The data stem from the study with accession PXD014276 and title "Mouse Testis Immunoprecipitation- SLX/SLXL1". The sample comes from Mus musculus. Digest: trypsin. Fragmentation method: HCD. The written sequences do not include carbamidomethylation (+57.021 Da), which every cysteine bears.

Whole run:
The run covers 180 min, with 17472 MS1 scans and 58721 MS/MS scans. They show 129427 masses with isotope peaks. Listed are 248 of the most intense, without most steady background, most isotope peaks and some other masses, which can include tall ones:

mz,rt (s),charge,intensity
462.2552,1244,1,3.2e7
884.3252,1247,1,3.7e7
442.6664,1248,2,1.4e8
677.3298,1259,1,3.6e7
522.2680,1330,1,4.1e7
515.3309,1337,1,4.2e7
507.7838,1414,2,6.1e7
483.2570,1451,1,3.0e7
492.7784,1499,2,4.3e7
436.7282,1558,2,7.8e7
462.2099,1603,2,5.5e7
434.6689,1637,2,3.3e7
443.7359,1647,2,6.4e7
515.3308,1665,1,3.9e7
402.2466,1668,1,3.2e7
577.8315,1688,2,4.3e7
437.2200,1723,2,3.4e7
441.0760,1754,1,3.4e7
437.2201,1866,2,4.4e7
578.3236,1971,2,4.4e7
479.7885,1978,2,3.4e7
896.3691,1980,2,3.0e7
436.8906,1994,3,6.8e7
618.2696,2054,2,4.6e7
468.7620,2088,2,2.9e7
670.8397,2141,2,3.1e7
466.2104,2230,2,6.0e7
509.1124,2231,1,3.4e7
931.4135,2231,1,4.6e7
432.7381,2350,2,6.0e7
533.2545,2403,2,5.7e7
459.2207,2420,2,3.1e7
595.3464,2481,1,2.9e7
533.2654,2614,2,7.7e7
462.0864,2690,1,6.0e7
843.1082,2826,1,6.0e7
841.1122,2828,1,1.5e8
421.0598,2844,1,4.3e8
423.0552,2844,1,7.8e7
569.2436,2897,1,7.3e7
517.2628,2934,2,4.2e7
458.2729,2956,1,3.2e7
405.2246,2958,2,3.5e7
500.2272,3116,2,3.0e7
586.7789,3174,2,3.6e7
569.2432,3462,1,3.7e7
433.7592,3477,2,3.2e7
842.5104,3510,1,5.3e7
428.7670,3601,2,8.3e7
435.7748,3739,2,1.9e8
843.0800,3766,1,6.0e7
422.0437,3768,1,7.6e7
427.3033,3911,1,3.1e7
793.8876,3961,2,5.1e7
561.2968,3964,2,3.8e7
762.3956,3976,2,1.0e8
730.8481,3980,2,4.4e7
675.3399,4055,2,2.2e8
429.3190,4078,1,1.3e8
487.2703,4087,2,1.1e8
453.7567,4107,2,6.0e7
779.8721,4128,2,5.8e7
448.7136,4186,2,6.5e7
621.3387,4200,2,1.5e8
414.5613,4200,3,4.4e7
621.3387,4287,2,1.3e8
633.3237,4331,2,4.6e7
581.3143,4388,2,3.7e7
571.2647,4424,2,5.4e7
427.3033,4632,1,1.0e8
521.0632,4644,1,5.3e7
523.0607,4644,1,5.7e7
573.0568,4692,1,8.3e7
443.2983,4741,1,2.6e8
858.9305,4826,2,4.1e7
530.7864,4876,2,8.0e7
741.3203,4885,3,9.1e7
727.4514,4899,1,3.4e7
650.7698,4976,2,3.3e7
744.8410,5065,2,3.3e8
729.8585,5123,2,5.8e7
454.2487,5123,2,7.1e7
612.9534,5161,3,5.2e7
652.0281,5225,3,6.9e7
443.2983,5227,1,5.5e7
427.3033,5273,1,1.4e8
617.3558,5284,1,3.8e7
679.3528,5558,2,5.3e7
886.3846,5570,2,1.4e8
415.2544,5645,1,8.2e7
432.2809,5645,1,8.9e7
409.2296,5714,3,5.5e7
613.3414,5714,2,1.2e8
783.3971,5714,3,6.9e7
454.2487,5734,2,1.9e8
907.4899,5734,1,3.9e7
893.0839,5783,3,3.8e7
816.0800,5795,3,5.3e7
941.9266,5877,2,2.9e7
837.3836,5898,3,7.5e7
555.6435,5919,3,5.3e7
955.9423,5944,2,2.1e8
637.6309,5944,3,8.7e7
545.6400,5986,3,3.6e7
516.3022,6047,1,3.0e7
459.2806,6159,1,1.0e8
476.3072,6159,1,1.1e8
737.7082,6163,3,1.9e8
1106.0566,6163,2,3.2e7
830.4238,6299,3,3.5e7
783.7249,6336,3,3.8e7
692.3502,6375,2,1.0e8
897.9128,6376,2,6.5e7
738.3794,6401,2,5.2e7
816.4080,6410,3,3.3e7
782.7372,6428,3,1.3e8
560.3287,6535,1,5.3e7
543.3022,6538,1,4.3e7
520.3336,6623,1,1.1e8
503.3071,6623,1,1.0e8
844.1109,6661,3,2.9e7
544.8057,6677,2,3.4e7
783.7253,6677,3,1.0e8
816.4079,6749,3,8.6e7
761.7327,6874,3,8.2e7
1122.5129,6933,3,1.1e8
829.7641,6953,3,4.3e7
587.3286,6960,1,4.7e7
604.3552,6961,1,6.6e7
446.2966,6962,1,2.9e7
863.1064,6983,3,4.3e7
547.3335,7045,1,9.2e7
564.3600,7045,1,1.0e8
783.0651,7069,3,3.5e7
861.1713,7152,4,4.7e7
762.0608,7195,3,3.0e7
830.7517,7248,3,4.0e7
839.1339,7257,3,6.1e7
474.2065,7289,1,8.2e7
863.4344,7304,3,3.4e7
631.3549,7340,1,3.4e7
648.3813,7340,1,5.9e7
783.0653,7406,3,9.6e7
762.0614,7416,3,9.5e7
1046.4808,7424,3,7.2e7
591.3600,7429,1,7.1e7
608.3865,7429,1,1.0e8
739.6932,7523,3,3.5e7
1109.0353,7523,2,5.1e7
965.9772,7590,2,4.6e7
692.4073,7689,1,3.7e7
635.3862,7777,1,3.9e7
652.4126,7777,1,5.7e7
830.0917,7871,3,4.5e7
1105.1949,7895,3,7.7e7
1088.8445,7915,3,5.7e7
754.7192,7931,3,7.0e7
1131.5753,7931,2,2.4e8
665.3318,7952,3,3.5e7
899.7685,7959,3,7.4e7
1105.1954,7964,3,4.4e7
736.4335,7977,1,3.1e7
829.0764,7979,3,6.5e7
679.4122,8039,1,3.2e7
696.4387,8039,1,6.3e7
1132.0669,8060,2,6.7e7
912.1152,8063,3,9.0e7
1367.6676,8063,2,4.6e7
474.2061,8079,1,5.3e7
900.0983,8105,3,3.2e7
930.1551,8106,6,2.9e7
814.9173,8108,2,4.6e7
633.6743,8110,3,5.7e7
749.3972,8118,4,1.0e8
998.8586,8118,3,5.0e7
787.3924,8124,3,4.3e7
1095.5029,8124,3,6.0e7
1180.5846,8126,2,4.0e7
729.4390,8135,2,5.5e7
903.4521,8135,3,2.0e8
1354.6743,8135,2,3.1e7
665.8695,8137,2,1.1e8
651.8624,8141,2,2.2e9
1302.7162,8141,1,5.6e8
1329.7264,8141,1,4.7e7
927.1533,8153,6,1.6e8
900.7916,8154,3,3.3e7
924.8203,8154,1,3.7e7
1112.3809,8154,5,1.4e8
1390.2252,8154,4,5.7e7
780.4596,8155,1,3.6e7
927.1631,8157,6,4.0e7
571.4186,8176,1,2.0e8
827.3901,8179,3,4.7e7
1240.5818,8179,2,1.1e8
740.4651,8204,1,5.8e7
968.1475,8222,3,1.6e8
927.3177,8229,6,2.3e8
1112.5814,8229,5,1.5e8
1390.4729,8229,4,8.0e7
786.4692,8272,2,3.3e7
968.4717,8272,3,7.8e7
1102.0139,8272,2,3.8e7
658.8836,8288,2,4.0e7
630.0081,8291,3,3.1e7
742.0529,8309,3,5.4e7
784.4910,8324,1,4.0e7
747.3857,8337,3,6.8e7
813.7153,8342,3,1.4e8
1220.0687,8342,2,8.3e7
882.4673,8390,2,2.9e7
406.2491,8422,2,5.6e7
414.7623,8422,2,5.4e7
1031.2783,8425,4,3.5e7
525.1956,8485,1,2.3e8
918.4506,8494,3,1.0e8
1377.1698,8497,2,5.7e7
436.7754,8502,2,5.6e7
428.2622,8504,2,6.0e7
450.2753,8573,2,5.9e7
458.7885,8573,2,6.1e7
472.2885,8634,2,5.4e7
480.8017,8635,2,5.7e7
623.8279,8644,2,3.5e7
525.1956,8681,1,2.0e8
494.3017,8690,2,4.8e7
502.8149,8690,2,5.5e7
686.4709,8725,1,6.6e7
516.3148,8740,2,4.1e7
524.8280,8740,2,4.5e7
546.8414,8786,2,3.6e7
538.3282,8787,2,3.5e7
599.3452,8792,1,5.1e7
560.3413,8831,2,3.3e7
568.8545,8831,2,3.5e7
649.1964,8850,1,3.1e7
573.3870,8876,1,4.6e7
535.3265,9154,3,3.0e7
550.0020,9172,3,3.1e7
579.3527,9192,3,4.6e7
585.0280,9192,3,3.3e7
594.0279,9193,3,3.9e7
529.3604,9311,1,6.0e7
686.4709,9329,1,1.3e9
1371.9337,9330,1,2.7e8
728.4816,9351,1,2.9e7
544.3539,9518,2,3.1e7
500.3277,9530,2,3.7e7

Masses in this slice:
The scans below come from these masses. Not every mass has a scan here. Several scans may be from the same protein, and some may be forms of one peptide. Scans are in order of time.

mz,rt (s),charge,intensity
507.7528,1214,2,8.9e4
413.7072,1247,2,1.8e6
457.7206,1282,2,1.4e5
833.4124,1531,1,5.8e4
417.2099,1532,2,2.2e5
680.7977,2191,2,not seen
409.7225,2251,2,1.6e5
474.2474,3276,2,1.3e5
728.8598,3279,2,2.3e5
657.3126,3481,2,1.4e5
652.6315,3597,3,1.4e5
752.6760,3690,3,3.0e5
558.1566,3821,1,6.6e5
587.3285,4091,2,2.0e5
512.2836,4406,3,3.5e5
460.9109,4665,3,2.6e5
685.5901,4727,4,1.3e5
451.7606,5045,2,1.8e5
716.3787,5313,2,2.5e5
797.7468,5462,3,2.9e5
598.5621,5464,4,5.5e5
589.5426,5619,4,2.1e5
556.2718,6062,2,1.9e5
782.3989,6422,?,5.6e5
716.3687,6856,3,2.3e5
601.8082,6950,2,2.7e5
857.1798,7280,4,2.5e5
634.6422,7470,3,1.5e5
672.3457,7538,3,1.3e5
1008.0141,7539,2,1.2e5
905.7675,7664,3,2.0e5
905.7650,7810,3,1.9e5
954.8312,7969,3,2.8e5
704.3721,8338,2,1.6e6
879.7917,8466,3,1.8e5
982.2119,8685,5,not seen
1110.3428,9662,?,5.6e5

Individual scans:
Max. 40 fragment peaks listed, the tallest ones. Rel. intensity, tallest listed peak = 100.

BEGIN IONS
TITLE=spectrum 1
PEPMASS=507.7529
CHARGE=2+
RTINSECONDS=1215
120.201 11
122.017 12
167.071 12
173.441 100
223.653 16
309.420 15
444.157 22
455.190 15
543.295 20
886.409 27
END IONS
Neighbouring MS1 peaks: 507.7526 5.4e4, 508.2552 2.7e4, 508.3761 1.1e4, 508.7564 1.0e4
Top hit: KGDGNPNQGK 0.60
Source protein: Ribosome-binding protein 1 (Rrbp1, Q99PL5), if the peptide is right
Peaks accounted for: 455.190: b5-17; 543.295: y5; 886.409: y9

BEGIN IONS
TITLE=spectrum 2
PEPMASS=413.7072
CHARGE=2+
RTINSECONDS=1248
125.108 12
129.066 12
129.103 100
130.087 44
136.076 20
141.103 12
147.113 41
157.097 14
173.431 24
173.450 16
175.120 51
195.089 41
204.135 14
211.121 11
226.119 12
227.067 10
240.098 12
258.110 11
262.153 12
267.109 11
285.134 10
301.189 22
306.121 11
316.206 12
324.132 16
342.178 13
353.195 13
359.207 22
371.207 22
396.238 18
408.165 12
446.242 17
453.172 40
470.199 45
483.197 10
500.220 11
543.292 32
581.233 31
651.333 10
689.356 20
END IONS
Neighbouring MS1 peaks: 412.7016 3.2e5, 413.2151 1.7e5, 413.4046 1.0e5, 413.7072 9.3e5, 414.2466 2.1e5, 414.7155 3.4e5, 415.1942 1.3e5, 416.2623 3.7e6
Top hit: HGEEQVK 0.99
Source protein: Phosphoglycerate mutase 2 (Pgam2, O70250)
Peaks accounted for: 129.103: y1-18; 130.087: y1-17; 147.113: y1; 195.089: b2; 306.121: b3-18; 324.132: b3; 453.172: b4; 581.233: b5; 689.356: y6

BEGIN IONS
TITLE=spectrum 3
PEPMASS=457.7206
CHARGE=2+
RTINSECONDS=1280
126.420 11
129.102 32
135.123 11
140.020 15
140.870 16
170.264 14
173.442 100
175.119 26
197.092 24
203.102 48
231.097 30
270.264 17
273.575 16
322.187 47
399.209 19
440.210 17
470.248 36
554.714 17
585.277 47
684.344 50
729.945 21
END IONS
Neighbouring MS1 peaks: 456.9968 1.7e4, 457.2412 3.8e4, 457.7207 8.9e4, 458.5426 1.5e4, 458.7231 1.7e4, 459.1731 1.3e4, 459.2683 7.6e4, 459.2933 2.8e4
Top hit: TEVDASHR 0.99
Source protein: Tetratricopeptide repeat protein 21B (Ttc21b, Q0HA38)
Peaks accounted for: 175.119: y1; 203.102: a2; 231.097: b2; 399.209: y3; 470.248: y4; 585.277: y5; 684.344: y6

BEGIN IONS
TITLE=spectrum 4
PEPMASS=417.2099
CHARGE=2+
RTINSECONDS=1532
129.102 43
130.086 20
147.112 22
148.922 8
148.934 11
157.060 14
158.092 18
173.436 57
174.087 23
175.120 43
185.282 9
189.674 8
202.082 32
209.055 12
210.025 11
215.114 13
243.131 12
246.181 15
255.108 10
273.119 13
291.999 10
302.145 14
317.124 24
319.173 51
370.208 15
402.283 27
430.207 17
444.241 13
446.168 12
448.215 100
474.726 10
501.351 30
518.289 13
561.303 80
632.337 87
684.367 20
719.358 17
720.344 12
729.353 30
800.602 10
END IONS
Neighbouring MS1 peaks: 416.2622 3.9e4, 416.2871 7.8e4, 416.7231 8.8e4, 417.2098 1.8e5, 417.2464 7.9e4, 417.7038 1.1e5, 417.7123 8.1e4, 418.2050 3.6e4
Top hit: NSAIESGR 0.99
Source protein: Myeloid leukemia factor 1 (Mlf1, Q9QWV4)
Peaks accounted for: 158.092: y1-17; 174.087: a2; 175.120: y1; 202.082: b2; 215.114: y2-17; 255.108: b3-18; 273.119: b3; 302.145: y3-17; 319.173: y3; 430.207: y4-18; 448.215: y4; 561.303: y5; 632.337: y6; 719.358: y7

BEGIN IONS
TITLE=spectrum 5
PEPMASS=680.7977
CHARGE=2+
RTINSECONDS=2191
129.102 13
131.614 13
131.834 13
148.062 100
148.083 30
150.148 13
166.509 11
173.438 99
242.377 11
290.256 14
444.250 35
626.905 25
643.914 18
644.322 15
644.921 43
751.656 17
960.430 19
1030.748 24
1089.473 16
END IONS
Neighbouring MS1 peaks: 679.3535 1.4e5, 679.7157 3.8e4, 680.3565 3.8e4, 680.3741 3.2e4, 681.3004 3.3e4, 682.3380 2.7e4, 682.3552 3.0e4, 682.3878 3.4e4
Top hit: DGVEDGGSAEPAEK 0.90
Source protein: Sperm-associated antigen 1 (Spag1, Q80ZX8)
Peaks accounted for: 129.102: y1-18; 444.250: y4; 644.322: y6; 960.430: y10; 1089.473: y11

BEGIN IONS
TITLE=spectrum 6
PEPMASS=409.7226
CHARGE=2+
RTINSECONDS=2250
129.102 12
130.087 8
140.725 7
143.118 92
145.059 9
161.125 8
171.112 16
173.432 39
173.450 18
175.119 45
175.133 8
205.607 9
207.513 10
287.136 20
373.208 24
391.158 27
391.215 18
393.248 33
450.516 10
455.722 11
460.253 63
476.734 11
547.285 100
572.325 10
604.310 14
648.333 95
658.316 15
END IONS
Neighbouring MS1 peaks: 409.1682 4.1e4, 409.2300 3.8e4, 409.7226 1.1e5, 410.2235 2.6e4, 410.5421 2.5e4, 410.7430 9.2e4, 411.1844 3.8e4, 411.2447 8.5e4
Top hit: GLTSGVER 0.99
Source protein: Uncharacterized protein CXorf49 homolog (Q9D454)
Peaks accounted for: 143.118: a2; 145.059: int. SG; 171.112: b2; 175.119: y1; 287.136: y2-17; 460.253: y4; 547.285: y5; 648.333: y6

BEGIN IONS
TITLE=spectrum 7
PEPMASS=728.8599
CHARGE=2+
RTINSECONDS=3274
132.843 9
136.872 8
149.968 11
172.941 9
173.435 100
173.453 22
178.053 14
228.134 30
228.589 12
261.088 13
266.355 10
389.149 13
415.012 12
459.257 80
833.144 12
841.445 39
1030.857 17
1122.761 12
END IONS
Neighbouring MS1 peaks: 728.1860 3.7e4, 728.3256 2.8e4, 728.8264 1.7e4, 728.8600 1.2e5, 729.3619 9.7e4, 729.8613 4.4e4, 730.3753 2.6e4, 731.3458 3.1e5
Top hit: VQMEQPDAVPSQK 0.90
Source protein: Tetratricopeptide repeat protein 21B (Ttc21b, Q0HA38)
Peaks accounted for: 228.134: b2; 389.149: int. QME; 459.257: y4; 841.445: y8

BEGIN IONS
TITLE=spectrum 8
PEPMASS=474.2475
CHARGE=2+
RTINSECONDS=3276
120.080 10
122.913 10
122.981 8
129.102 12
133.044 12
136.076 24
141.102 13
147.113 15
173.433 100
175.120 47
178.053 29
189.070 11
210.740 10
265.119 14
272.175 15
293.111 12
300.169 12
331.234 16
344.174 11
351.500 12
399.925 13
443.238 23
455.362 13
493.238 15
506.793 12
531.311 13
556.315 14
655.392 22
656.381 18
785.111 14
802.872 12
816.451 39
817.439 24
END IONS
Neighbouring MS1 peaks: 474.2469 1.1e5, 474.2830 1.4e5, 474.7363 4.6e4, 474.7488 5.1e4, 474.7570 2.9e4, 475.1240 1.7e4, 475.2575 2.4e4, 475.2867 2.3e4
Top hit: MGEVAEAIK 0.98
Source protein: Tetratricopeptide repeat protein 21B (Ttc21b, Q0HA38)
Peaks accounted for: 129.102: y1-18; 147.113: y1; 189.070: b2; 331.234: y3; 531.311: y5; 816.451: y8

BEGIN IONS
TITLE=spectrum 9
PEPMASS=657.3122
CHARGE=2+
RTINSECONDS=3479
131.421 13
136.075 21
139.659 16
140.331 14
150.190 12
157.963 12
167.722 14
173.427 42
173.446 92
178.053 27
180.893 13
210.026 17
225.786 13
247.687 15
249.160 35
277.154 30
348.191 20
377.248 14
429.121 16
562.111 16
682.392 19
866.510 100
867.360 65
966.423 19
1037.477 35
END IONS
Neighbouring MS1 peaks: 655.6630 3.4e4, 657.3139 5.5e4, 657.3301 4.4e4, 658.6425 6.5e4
Top hit: YLAVGCSDSSVR 0.85
Source protein: DDB1- and CUL4-associated factor 6 (Dcaf6, Q9DC22)
Peaks accounted for: 136.075: imm. Y; 249.160: a2; 277.154: b2; 348.191: b3; 867.360: y8; 966.423: y9

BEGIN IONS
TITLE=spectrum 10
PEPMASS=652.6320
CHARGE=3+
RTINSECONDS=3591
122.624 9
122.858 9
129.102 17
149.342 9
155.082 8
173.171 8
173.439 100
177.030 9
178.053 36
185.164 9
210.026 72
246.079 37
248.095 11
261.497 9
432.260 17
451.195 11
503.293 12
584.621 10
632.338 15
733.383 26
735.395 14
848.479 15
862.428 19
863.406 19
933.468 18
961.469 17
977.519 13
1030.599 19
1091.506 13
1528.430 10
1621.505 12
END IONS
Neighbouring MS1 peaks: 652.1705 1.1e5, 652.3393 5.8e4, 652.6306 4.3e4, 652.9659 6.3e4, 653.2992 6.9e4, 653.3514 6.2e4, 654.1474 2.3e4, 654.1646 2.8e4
Top hit: EHPSPESVCAETEAGSIR 0.90
Source protein: Uncharacterized protein CXorf49 homolog (Q9D454)
Peaks accounted for: 432.260: y4; 451.195: b4; 503.293: y5; 632.338: y6; 733.383: y7; 862.428: y8; 863.406: b8; 933.468: y9

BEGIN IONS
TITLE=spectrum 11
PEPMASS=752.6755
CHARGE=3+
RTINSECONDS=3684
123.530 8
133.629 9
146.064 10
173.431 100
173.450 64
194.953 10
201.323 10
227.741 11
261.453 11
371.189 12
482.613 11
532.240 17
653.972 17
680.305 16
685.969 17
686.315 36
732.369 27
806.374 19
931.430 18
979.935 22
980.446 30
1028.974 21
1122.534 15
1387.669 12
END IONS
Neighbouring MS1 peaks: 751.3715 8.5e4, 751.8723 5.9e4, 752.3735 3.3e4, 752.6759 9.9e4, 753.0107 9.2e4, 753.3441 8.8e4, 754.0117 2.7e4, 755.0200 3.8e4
Top hit: AEPPCQSVHQEFNSGDINAR 0.60
Source protein: Uncharacterized protein CXorf49 homolog (Q9D454), if the peptide is right
Peaks accounted for: 732.369: y7; 931.430: y16^2; 979.935: y17^2; 1122.534: y10

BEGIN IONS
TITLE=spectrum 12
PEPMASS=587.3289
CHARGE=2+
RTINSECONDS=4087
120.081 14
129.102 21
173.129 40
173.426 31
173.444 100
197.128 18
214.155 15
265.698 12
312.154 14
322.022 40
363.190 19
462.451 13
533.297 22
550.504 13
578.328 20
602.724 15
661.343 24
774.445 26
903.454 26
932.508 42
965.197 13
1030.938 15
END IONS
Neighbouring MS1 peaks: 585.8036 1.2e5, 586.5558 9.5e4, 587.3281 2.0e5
Top hit: QLSALQAVSEK 0.99
Source protein: Uncharacterized protein CXorf49 homolog (Q9D454)
Peaks accounted for: 129.102: y1-18; 214.155: a2; 312.154: b3-17; 363.190: y3; 533.297: y5; 578.328: parent-18^2; 661.343: y6; 774.445: y7; 932.508: y9

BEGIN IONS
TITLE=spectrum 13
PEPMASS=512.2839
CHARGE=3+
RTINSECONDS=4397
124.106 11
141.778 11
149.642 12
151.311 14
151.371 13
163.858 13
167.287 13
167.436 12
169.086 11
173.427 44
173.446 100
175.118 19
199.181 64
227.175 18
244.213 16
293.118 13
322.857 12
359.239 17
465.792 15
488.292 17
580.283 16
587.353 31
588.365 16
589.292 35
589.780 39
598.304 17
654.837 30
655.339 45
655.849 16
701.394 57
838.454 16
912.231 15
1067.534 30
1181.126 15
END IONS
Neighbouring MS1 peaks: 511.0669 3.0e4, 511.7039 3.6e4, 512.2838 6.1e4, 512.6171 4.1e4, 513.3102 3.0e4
Top hit: LLLQDNHNVEALR 0.99
Source protein: Tetratricopeptide repeat protein 21B (Ttc21b, Q0HA38)
Peaks accounted for: 175.118: y1; 199.181: a2; 227.175: b2; 359.239: y3; 488.292: y4; 580.283: b10-17^2; 587.353: y5; 589.292: y10-18^2; 589.780: y10-17^2; 598.304: y10^2; 654.837: y11^2; 655.339: y11^2+i; 701.394: y6; 838.454: y7; 1067.534: y9

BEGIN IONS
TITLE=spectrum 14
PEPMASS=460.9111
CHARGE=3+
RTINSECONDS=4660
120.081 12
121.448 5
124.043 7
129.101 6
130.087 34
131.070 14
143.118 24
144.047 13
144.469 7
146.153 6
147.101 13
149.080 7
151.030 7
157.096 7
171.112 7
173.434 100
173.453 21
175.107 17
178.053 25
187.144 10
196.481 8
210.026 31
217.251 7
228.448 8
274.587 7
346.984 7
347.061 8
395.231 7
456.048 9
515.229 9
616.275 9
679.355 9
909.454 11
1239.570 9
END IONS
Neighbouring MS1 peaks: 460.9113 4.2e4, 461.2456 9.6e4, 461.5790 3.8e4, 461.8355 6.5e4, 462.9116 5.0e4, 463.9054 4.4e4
Top hit: TTGIVETHFTFK 0.75
Source protein: Guanine nucleotide-binding protein G(i) subunit alpha-2 (Gnai2, P08752) (or a close relative), if the peptide is right
Peaks accounted for: 120.081: imm. F; 129.101: y1-18; 130.087: y1-17; 175.107: a2; 395.231: y3; 679.355: y5; 909.454: y7

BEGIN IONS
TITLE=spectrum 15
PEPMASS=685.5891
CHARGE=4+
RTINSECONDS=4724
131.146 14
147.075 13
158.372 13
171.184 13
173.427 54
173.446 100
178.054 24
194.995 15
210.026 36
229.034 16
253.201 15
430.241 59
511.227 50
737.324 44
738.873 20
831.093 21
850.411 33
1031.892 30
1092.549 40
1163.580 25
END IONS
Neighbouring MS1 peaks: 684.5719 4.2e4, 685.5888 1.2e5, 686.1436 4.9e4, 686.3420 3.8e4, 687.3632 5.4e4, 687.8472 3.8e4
Top hit: HTSANPELPSQTEAIAPLAHEDPSAR 0.90
Source protein: DDB1- and CUL4-associated factor 6 (Dcaf6, Q9DC22)
Peaks accounted for: 430.241: y4; 511.227: b5; 737.324: b7; 738.873: y14^2; 850.411: b8; 1092.549: y10; 1163.580: y11

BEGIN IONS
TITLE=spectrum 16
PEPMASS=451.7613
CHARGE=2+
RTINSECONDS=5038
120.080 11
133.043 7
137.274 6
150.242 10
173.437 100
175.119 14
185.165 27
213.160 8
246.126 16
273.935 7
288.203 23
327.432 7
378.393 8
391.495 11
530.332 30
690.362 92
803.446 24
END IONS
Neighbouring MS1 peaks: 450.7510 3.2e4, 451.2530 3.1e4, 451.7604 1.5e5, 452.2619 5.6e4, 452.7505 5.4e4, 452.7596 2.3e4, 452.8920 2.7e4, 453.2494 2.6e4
Top hit: VLCLEIR 0.99
Source protein: Tetratricopeptide repeat protein 21B (Ttc21b, Q0HA38)
Peaks accounted for: 133.043: imm. C(cam); 175.119: y1; 185.165: a2; 213.160: b2; 288.203: y2; 530.332: y4; 690.362: y5; 803.446: y6

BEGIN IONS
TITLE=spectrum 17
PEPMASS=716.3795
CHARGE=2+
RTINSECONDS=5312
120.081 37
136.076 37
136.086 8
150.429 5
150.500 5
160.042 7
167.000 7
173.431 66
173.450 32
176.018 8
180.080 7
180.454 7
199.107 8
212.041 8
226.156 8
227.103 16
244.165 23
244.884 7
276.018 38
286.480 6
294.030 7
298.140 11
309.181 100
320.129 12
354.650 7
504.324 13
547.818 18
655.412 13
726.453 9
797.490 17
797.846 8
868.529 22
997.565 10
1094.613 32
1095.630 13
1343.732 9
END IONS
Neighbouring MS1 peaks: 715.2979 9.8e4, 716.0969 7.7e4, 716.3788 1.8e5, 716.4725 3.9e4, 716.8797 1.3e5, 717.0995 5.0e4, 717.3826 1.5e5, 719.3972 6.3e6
Top hit: SSYPEAAAGIGALPK 0.99
Source protein: Uncharacterized protein CXorf49 homolog (Q9D454)
Peaks accounted for: 136.076: imm. Y; 226.156: y2-18; 244.165: y2; 298.140: int. PEA; 320.129: b3-18; 547.818: y12^2; 655.412: y7; 726.453: y8; 797.490: y9; 868.529: y10; 997.565: y11; 1094.613: y12

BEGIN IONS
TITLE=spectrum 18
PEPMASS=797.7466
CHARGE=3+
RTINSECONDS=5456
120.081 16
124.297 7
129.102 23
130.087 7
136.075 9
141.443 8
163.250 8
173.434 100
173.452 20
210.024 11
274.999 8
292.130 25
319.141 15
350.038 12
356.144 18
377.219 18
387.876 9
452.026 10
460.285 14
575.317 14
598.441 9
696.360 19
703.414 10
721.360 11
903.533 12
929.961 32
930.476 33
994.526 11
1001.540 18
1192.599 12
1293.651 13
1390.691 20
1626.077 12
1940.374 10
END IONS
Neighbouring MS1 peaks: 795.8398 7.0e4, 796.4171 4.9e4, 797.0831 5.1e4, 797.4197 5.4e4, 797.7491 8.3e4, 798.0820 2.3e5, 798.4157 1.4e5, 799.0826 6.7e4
Top hit: YAGLKPEELPTCESLKDTIAR 0.90
Source protein: Phosphoglycerate mutase 2 (Pgam2, O70250)
Peaks accounted for: 136.075: imm. Y; 292.130: b3; 356.144: int. PEE; 460.285: y4; 575.317: y5; 703.414: y6; 903.533: y8; 929.961: y16^2; 1001.540: b9; 1192.599: y10; 1293.651: y11; 1390.691: y12

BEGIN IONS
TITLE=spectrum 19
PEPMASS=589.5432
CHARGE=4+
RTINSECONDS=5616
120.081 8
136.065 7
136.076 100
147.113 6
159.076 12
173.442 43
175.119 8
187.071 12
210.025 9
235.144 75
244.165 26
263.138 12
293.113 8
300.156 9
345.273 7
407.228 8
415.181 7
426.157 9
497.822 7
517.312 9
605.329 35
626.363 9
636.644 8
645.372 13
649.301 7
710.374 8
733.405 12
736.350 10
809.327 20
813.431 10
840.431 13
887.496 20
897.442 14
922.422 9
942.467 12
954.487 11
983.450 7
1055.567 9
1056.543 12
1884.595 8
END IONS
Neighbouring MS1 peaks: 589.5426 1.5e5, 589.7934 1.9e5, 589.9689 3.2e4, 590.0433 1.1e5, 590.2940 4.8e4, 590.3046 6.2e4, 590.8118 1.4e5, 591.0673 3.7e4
Top hit: YVDAIDVCHQVLEAHPTYPK 0.99
Source protein: Tetratricopeptide repeat protein 21B (Ttc21b, Q0HA38)
Peaks accounted for: 136.076: imm. Y; 147.113: y1; 159.076: int. DA-28; 187.071: int. DA; 235.144: a2; 244.165: y2; 263.138: b2; 300.156: int. DAI; 407.228: y3; 415.181: int. DAID; 426.157: int. CHQ; 605.329: y5; 710.374: y12^2; 813.431: y7; 897.442: y15^2; 942.467: y8; 1055.567: y9

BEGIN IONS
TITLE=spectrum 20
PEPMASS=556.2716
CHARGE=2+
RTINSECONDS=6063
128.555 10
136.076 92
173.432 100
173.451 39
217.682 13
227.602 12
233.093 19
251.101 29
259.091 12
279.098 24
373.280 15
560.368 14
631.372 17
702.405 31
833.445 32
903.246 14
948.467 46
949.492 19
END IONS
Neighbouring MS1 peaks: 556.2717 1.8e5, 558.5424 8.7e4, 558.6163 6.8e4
Top hit: YDMAEELLK 0.99
Source protein: Tetratricopeptide repeat protein 21B (Ttc21b, Q0HA38)
Peaks accounted for: 136.076: imm. Y; 251.101: a2; 259.091: int. EE; 279.098: b2; 373.280: y3; 631.372: y5; 702.405: y6; 833.445: y7; 948.467: y8

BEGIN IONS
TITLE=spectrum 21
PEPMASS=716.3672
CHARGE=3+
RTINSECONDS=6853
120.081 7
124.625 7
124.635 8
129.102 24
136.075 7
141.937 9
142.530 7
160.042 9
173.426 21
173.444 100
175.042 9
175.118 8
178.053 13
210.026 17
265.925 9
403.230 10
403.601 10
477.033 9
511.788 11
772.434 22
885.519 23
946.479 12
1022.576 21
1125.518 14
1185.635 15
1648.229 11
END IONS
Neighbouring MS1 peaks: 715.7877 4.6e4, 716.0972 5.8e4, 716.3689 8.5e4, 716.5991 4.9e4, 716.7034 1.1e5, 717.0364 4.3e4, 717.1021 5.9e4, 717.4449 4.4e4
Top hit: KQDYEQAVYHLQQLLDR 0.90
Source protein: Tetratricopeptide repeat protein 21B (Ttc21b, Q0HA38)
Peaks accounted for: 120.081: b2-18^2; 136.075: imm. Y; 175.118: y1; 403.230: y3; 511.788: y8^2; 772.434: y6; 885.519: y7; 1022.576: y8; 1125.518: b9; 1185.635: y9

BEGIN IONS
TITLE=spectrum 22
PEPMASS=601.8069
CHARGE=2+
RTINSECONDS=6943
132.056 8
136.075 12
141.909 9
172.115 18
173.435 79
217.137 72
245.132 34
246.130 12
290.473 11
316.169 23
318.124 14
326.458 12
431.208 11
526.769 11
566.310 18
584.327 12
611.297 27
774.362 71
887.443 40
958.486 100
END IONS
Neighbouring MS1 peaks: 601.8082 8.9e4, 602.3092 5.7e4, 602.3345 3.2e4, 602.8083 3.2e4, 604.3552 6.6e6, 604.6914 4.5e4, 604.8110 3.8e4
Top hit: MLALYYLCR 0.99
Source protein: Tetratricopeptide repeat protein 21B (Ttc21b, Q0HA38)
Peaks accounted for: 136.075: imm. Y; 217.137: a2; 245.132: b2; 316.169: b3; 318.124: y2-17; 431.208: y3-17; 611.297: y4; 774.362: y5; 887.443: y6; 958.486: y7

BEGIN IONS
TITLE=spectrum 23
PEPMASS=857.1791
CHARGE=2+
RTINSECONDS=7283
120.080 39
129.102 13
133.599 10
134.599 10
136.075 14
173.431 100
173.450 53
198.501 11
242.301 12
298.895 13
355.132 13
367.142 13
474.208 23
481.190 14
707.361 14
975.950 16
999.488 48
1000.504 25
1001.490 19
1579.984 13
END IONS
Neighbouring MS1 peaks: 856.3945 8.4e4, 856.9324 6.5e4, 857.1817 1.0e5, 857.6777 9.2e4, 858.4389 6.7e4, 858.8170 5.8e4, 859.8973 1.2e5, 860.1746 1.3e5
Top hit: not identified

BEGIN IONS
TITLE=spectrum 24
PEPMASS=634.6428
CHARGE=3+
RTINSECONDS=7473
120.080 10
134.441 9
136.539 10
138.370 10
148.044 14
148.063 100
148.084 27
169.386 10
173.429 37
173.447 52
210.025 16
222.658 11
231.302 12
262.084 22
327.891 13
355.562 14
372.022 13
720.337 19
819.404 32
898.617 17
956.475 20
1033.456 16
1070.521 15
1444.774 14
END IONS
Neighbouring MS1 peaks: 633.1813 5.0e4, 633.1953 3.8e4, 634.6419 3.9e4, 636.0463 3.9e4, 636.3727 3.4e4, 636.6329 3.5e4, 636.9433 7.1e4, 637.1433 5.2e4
Top hit: TCLLEDTLHVVDMEAR 0.90
Source protein: Probable tubulin polyglutamylase TTLL9 (Ttll9, A2APC3)
Peaks accounted for: 262.084: b2; 720.337: y6; 819.404: y7; 956.475: y8

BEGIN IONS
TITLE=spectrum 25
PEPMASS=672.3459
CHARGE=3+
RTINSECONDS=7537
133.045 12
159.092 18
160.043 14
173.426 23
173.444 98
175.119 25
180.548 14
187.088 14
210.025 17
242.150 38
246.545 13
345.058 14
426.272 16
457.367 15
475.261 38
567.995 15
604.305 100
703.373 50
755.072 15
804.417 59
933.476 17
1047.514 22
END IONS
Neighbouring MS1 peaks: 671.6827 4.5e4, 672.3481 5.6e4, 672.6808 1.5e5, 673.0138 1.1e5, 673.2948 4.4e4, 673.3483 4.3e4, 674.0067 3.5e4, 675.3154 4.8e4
Top hit: LQLALQDWDQTVETAQR 0.99
Source protein: Tetratricopeptide repeat protein 21B (Ttc21b, Q0HA38)
Peaks accounted for: 159.092: imm. W; 175.119: y1; 242.150: b2; 426.272: b4; 475.261: y4; 604.305: y5; 703.373: y6; 804.417: y7; 1047.514: y9

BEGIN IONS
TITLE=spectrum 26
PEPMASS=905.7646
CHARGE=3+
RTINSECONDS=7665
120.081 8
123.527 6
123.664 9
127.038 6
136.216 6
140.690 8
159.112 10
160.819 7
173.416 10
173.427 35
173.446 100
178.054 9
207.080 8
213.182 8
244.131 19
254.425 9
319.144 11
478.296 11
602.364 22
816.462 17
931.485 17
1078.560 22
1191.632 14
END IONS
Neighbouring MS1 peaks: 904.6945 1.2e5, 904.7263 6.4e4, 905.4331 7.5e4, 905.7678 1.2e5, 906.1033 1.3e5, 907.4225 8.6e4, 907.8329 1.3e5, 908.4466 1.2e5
Top hit: EGLMNLETNNYNMLFDVDGELRK 0.60
Source protein: X-linked lymphocyte-regulated protein PM1 (Xlr, P05531), if the peptide is right
Peaks accounted for: 120.081: imm. F; 602.364: y5; 816.462: y7; 931.485: y8; 1078.560: y9; 1191.632: y10

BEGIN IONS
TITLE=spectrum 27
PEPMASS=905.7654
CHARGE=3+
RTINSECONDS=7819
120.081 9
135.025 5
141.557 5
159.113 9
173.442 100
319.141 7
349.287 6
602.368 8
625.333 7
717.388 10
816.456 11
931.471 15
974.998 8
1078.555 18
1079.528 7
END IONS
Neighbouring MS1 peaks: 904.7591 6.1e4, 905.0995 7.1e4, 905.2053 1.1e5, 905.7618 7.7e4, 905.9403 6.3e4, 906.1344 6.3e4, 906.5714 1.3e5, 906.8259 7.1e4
Top hit: EGLMNLETNNYNMLFDVDGELRK 0.60
Source protein: X-linked lymphocyte-regulated protein PM1 (Xlr, P05531), if the peptide is right
Peaks accounted for: 120.081: imm. F; 602.368: y5; 717.388: y6; 816.456: y7; 931.471: y8; 1078.555: y9

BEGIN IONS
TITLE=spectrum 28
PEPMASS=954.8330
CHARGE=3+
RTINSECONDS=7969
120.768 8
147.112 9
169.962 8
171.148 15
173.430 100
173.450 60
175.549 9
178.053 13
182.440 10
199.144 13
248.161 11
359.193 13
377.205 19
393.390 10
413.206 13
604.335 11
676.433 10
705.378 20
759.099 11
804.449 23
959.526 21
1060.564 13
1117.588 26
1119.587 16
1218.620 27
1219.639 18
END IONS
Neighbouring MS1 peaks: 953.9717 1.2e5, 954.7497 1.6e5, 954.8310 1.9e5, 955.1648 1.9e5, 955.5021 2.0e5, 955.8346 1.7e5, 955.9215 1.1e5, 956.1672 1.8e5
Top hit: VVGLDFLSQPSVETTATGQQVTNLETK 0.90
Source protein: Uncharacterized protein CXorf49 homolog (Q9D454)
Peaks accounted for: 147.112: y1; 171.148: a2; 199.144: b2; 248.161: y2; 359.193: y3-18; 377.205: y3; 413.206: int. PSVE; 604.335: y5; 705.378: y6; 804.449: y7; 959.526: b9; 1060.564: y9; 1117.588: y10; 1218.620: y11

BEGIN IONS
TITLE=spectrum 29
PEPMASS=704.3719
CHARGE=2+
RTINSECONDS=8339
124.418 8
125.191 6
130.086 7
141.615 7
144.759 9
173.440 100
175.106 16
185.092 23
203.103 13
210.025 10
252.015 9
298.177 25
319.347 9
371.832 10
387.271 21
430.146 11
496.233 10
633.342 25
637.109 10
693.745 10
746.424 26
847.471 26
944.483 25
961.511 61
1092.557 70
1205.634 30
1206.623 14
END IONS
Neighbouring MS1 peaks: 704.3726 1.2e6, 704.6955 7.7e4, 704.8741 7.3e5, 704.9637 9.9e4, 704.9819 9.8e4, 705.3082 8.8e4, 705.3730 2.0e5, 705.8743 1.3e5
Top hit: TTLMNTLMDVLR 0.99
Source protein: Probable tubulin polyglutamylase TTLL9 (Ttll9, A2APC3)
Peaks accounted for: 175.106: a2; 185.092: b2-18; 203.103: b2; 298.177: b3-18; 387.271: y3; 633.342: y5; 746.424: y6; 847.471: y7; 944.483: y8-17; 961.511: y8; 1092.557: y9; 1205.634: y10

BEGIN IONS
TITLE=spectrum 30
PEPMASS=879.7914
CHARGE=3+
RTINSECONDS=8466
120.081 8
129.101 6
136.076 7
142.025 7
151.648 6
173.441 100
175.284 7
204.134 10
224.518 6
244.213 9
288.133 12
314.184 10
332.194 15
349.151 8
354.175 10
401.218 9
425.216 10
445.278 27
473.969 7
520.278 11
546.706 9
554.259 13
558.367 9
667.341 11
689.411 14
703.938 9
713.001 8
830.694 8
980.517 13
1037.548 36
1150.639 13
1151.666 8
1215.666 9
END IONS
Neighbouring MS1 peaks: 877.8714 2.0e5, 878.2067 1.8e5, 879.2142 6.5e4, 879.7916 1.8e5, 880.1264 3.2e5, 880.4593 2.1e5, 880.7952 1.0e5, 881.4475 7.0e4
Top hit: AFSLTPQQAEIATELGYQMILQGK 0.90
Source protein: Tetratricopeptide repeat protein 21B (Ttc21b, Q0HA38)
Peaks accounted for: 120.081: imm. F; 129.101: y1-18; 136.076: imm. Y; 204.134: y2; 288.133: b3-18; 314.184: y3-18; 332.194: y3; 349.151: int. GYQ; 401.218: b4-18; 425.216: int. PQQA; 445.278: y4; 520.278: b5; 554.259: int. PQQAE; 558.367: y5; 667.341: int. PQQAEI; 689.411: y6; 980.517: y8; 1037.548: y9; 1150.639: y10

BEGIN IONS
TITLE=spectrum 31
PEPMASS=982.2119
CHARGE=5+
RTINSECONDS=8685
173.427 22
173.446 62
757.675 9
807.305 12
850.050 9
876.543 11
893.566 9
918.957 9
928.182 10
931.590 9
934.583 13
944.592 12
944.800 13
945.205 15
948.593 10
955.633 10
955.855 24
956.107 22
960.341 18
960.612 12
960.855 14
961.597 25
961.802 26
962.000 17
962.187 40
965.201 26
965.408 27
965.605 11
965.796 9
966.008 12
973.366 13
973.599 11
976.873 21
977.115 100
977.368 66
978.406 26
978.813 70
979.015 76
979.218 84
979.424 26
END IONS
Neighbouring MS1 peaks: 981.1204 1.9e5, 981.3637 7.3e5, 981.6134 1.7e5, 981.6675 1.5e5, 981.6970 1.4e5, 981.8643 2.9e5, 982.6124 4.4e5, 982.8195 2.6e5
Top hit: not identified

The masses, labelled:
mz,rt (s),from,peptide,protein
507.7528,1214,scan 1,KGDGNPNQGK (uncertain),"Rrbp1, if the peptide is right"
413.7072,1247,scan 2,HGEEQVK,Pgam2
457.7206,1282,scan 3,TEVDASHR,Ttc21b
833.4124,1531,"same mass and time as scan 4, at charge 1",NSAIESGR,Mlf1
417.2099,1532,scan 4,NSAIESGR,Mlf1
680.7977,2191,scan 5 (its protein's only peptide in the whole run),DGVEDGGSAEPAEK,Spag1 (rests on one peptide)
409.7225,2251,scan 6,GLTSGVER,Uncharacterized protein CXorf49 homolog (Q9D454)
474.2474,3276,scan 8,MGEVAEAIK,Ttc21b
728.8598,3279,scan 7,VQMEQPDAVPSQK,Ttc21b
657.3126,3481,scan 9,YLAVGCSDSSVR,Dcaf6
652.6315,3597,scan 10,EHPSPESVCAETEAGSIR,Uncharacterized protein CXorf49 homolog (Q9D454)
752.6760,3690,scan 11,AEPPCQSVHQEFNSGDINAR (uncertain),"Uncharacterized protein CXorf49 homolog (Q9D454), if the peptide is right"
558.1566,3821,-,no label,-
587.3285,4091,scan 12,QLSALQAVSEK,Uncharacterized protein CXorf49 homolog (Q9D454)
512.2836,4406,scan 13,LLLQDNHNVEALR,Ttc21b
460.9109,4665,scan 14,TTGIVETHFTFK (uncertain),"Gnai2 (or a close relative), if the peptide is right"
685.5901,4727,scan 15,HTSANPELPSQTEAIAPLAHEDPSAR,Dcaf6
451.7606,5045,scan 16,VLCLEIR,Ttc21b
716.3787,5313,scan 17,SSYPEAAAGIGALPK,Uncharacterized protein CXorf49 homolog (Q9D454)
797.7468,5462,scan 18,YAGLKPEELPTCESLKDTIAR,Pgam2
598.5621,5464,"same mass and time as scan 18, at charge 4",YAGLKPEELPTCESLKDTIAR,Pgam2
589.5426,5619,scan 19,YVDAIDVCHQVLEAHPTYPK,Ttc21b
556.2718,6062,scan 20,YDMAEELLK,Ttc21b
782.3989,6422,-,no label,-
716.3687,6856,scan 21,KQDYEQAVYHLQQLLDR,Ttc21b
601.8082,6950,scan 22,MLALYYLCR,Ttc21b
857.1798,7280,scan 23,no label,-
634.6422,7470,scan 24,TCLLEDTLHVVDMEAR,Ttll9
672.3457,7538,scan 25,LQLALQDWDQTVETAQR,Ttc21b
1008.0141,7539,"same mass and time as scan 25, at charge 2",LQLALQDWDQTVETAQR,Ttc21b
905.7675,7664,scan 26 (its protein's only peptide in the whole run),EGLMNLETNNYNMLFDVDGELRK (uncertain),"Xlr, if the peptide is right (rests on one peptide)"
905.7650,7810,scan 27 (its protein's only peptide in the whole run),EGLMNLETNNYNMLFDVDGELRK (uncertain),"Xlr, if the peptide is right (rests on one peptide)"
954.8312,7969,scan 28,VVGLDFLSQPSVETTATGQQVTNLETK,Uncharacterized protein CXorf49 homolog (Q9D454)
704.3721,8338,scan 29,TTLMNTLMDVLR,Ttll9
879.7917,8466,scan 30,AFSLTPQQAEIATELGYQMILQGK,Ttc21b
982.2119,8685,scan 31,no label,-
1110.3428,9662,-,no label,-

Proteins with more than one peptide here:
- Scans 2 and 18: 2 peptides of Phosphoglycerate mutase 2 (Pgam2, O70250). These scans cover residues 107-113 and 142-162 of its 253 residues.
- Scans 3, 7, 8, 13, 16, 19, 20, 21, 22, 25 and 30: 11 peptides of Tetratricopeptide repeat protein 21B (Ttc21b, Q0HA38). These scans cover residues 185-191, 221-259, 316-339, 576-584, 608-615, 867-879, 964-980, 1212-1220 and 1281-1300 of its 1315 residues.
- Scans 6, 10, 12, 17 and 28: 5 peptides of Uncharacterized protein CXorf49 homolog (Q9D454). These scans cover residues 90-116, 120-137, 254-261, 287-301 and 497-507 of its 513 residues. Scan 11 may belong here too.
- Scans 9 and 15: 2 peptides of DDB1- and CUL4-associated factor 6 (Dcaf6, Q9DC22). These scans cover residues 206-217 and 638-663 of its 876 residues.
- Scans 24 and 29: 2 peptides of Probable tubulin polyglutamylase TTLL9 (Ttll9, A2APC3). These scans cover residues 30-41 and 380-395 of its 461 residues.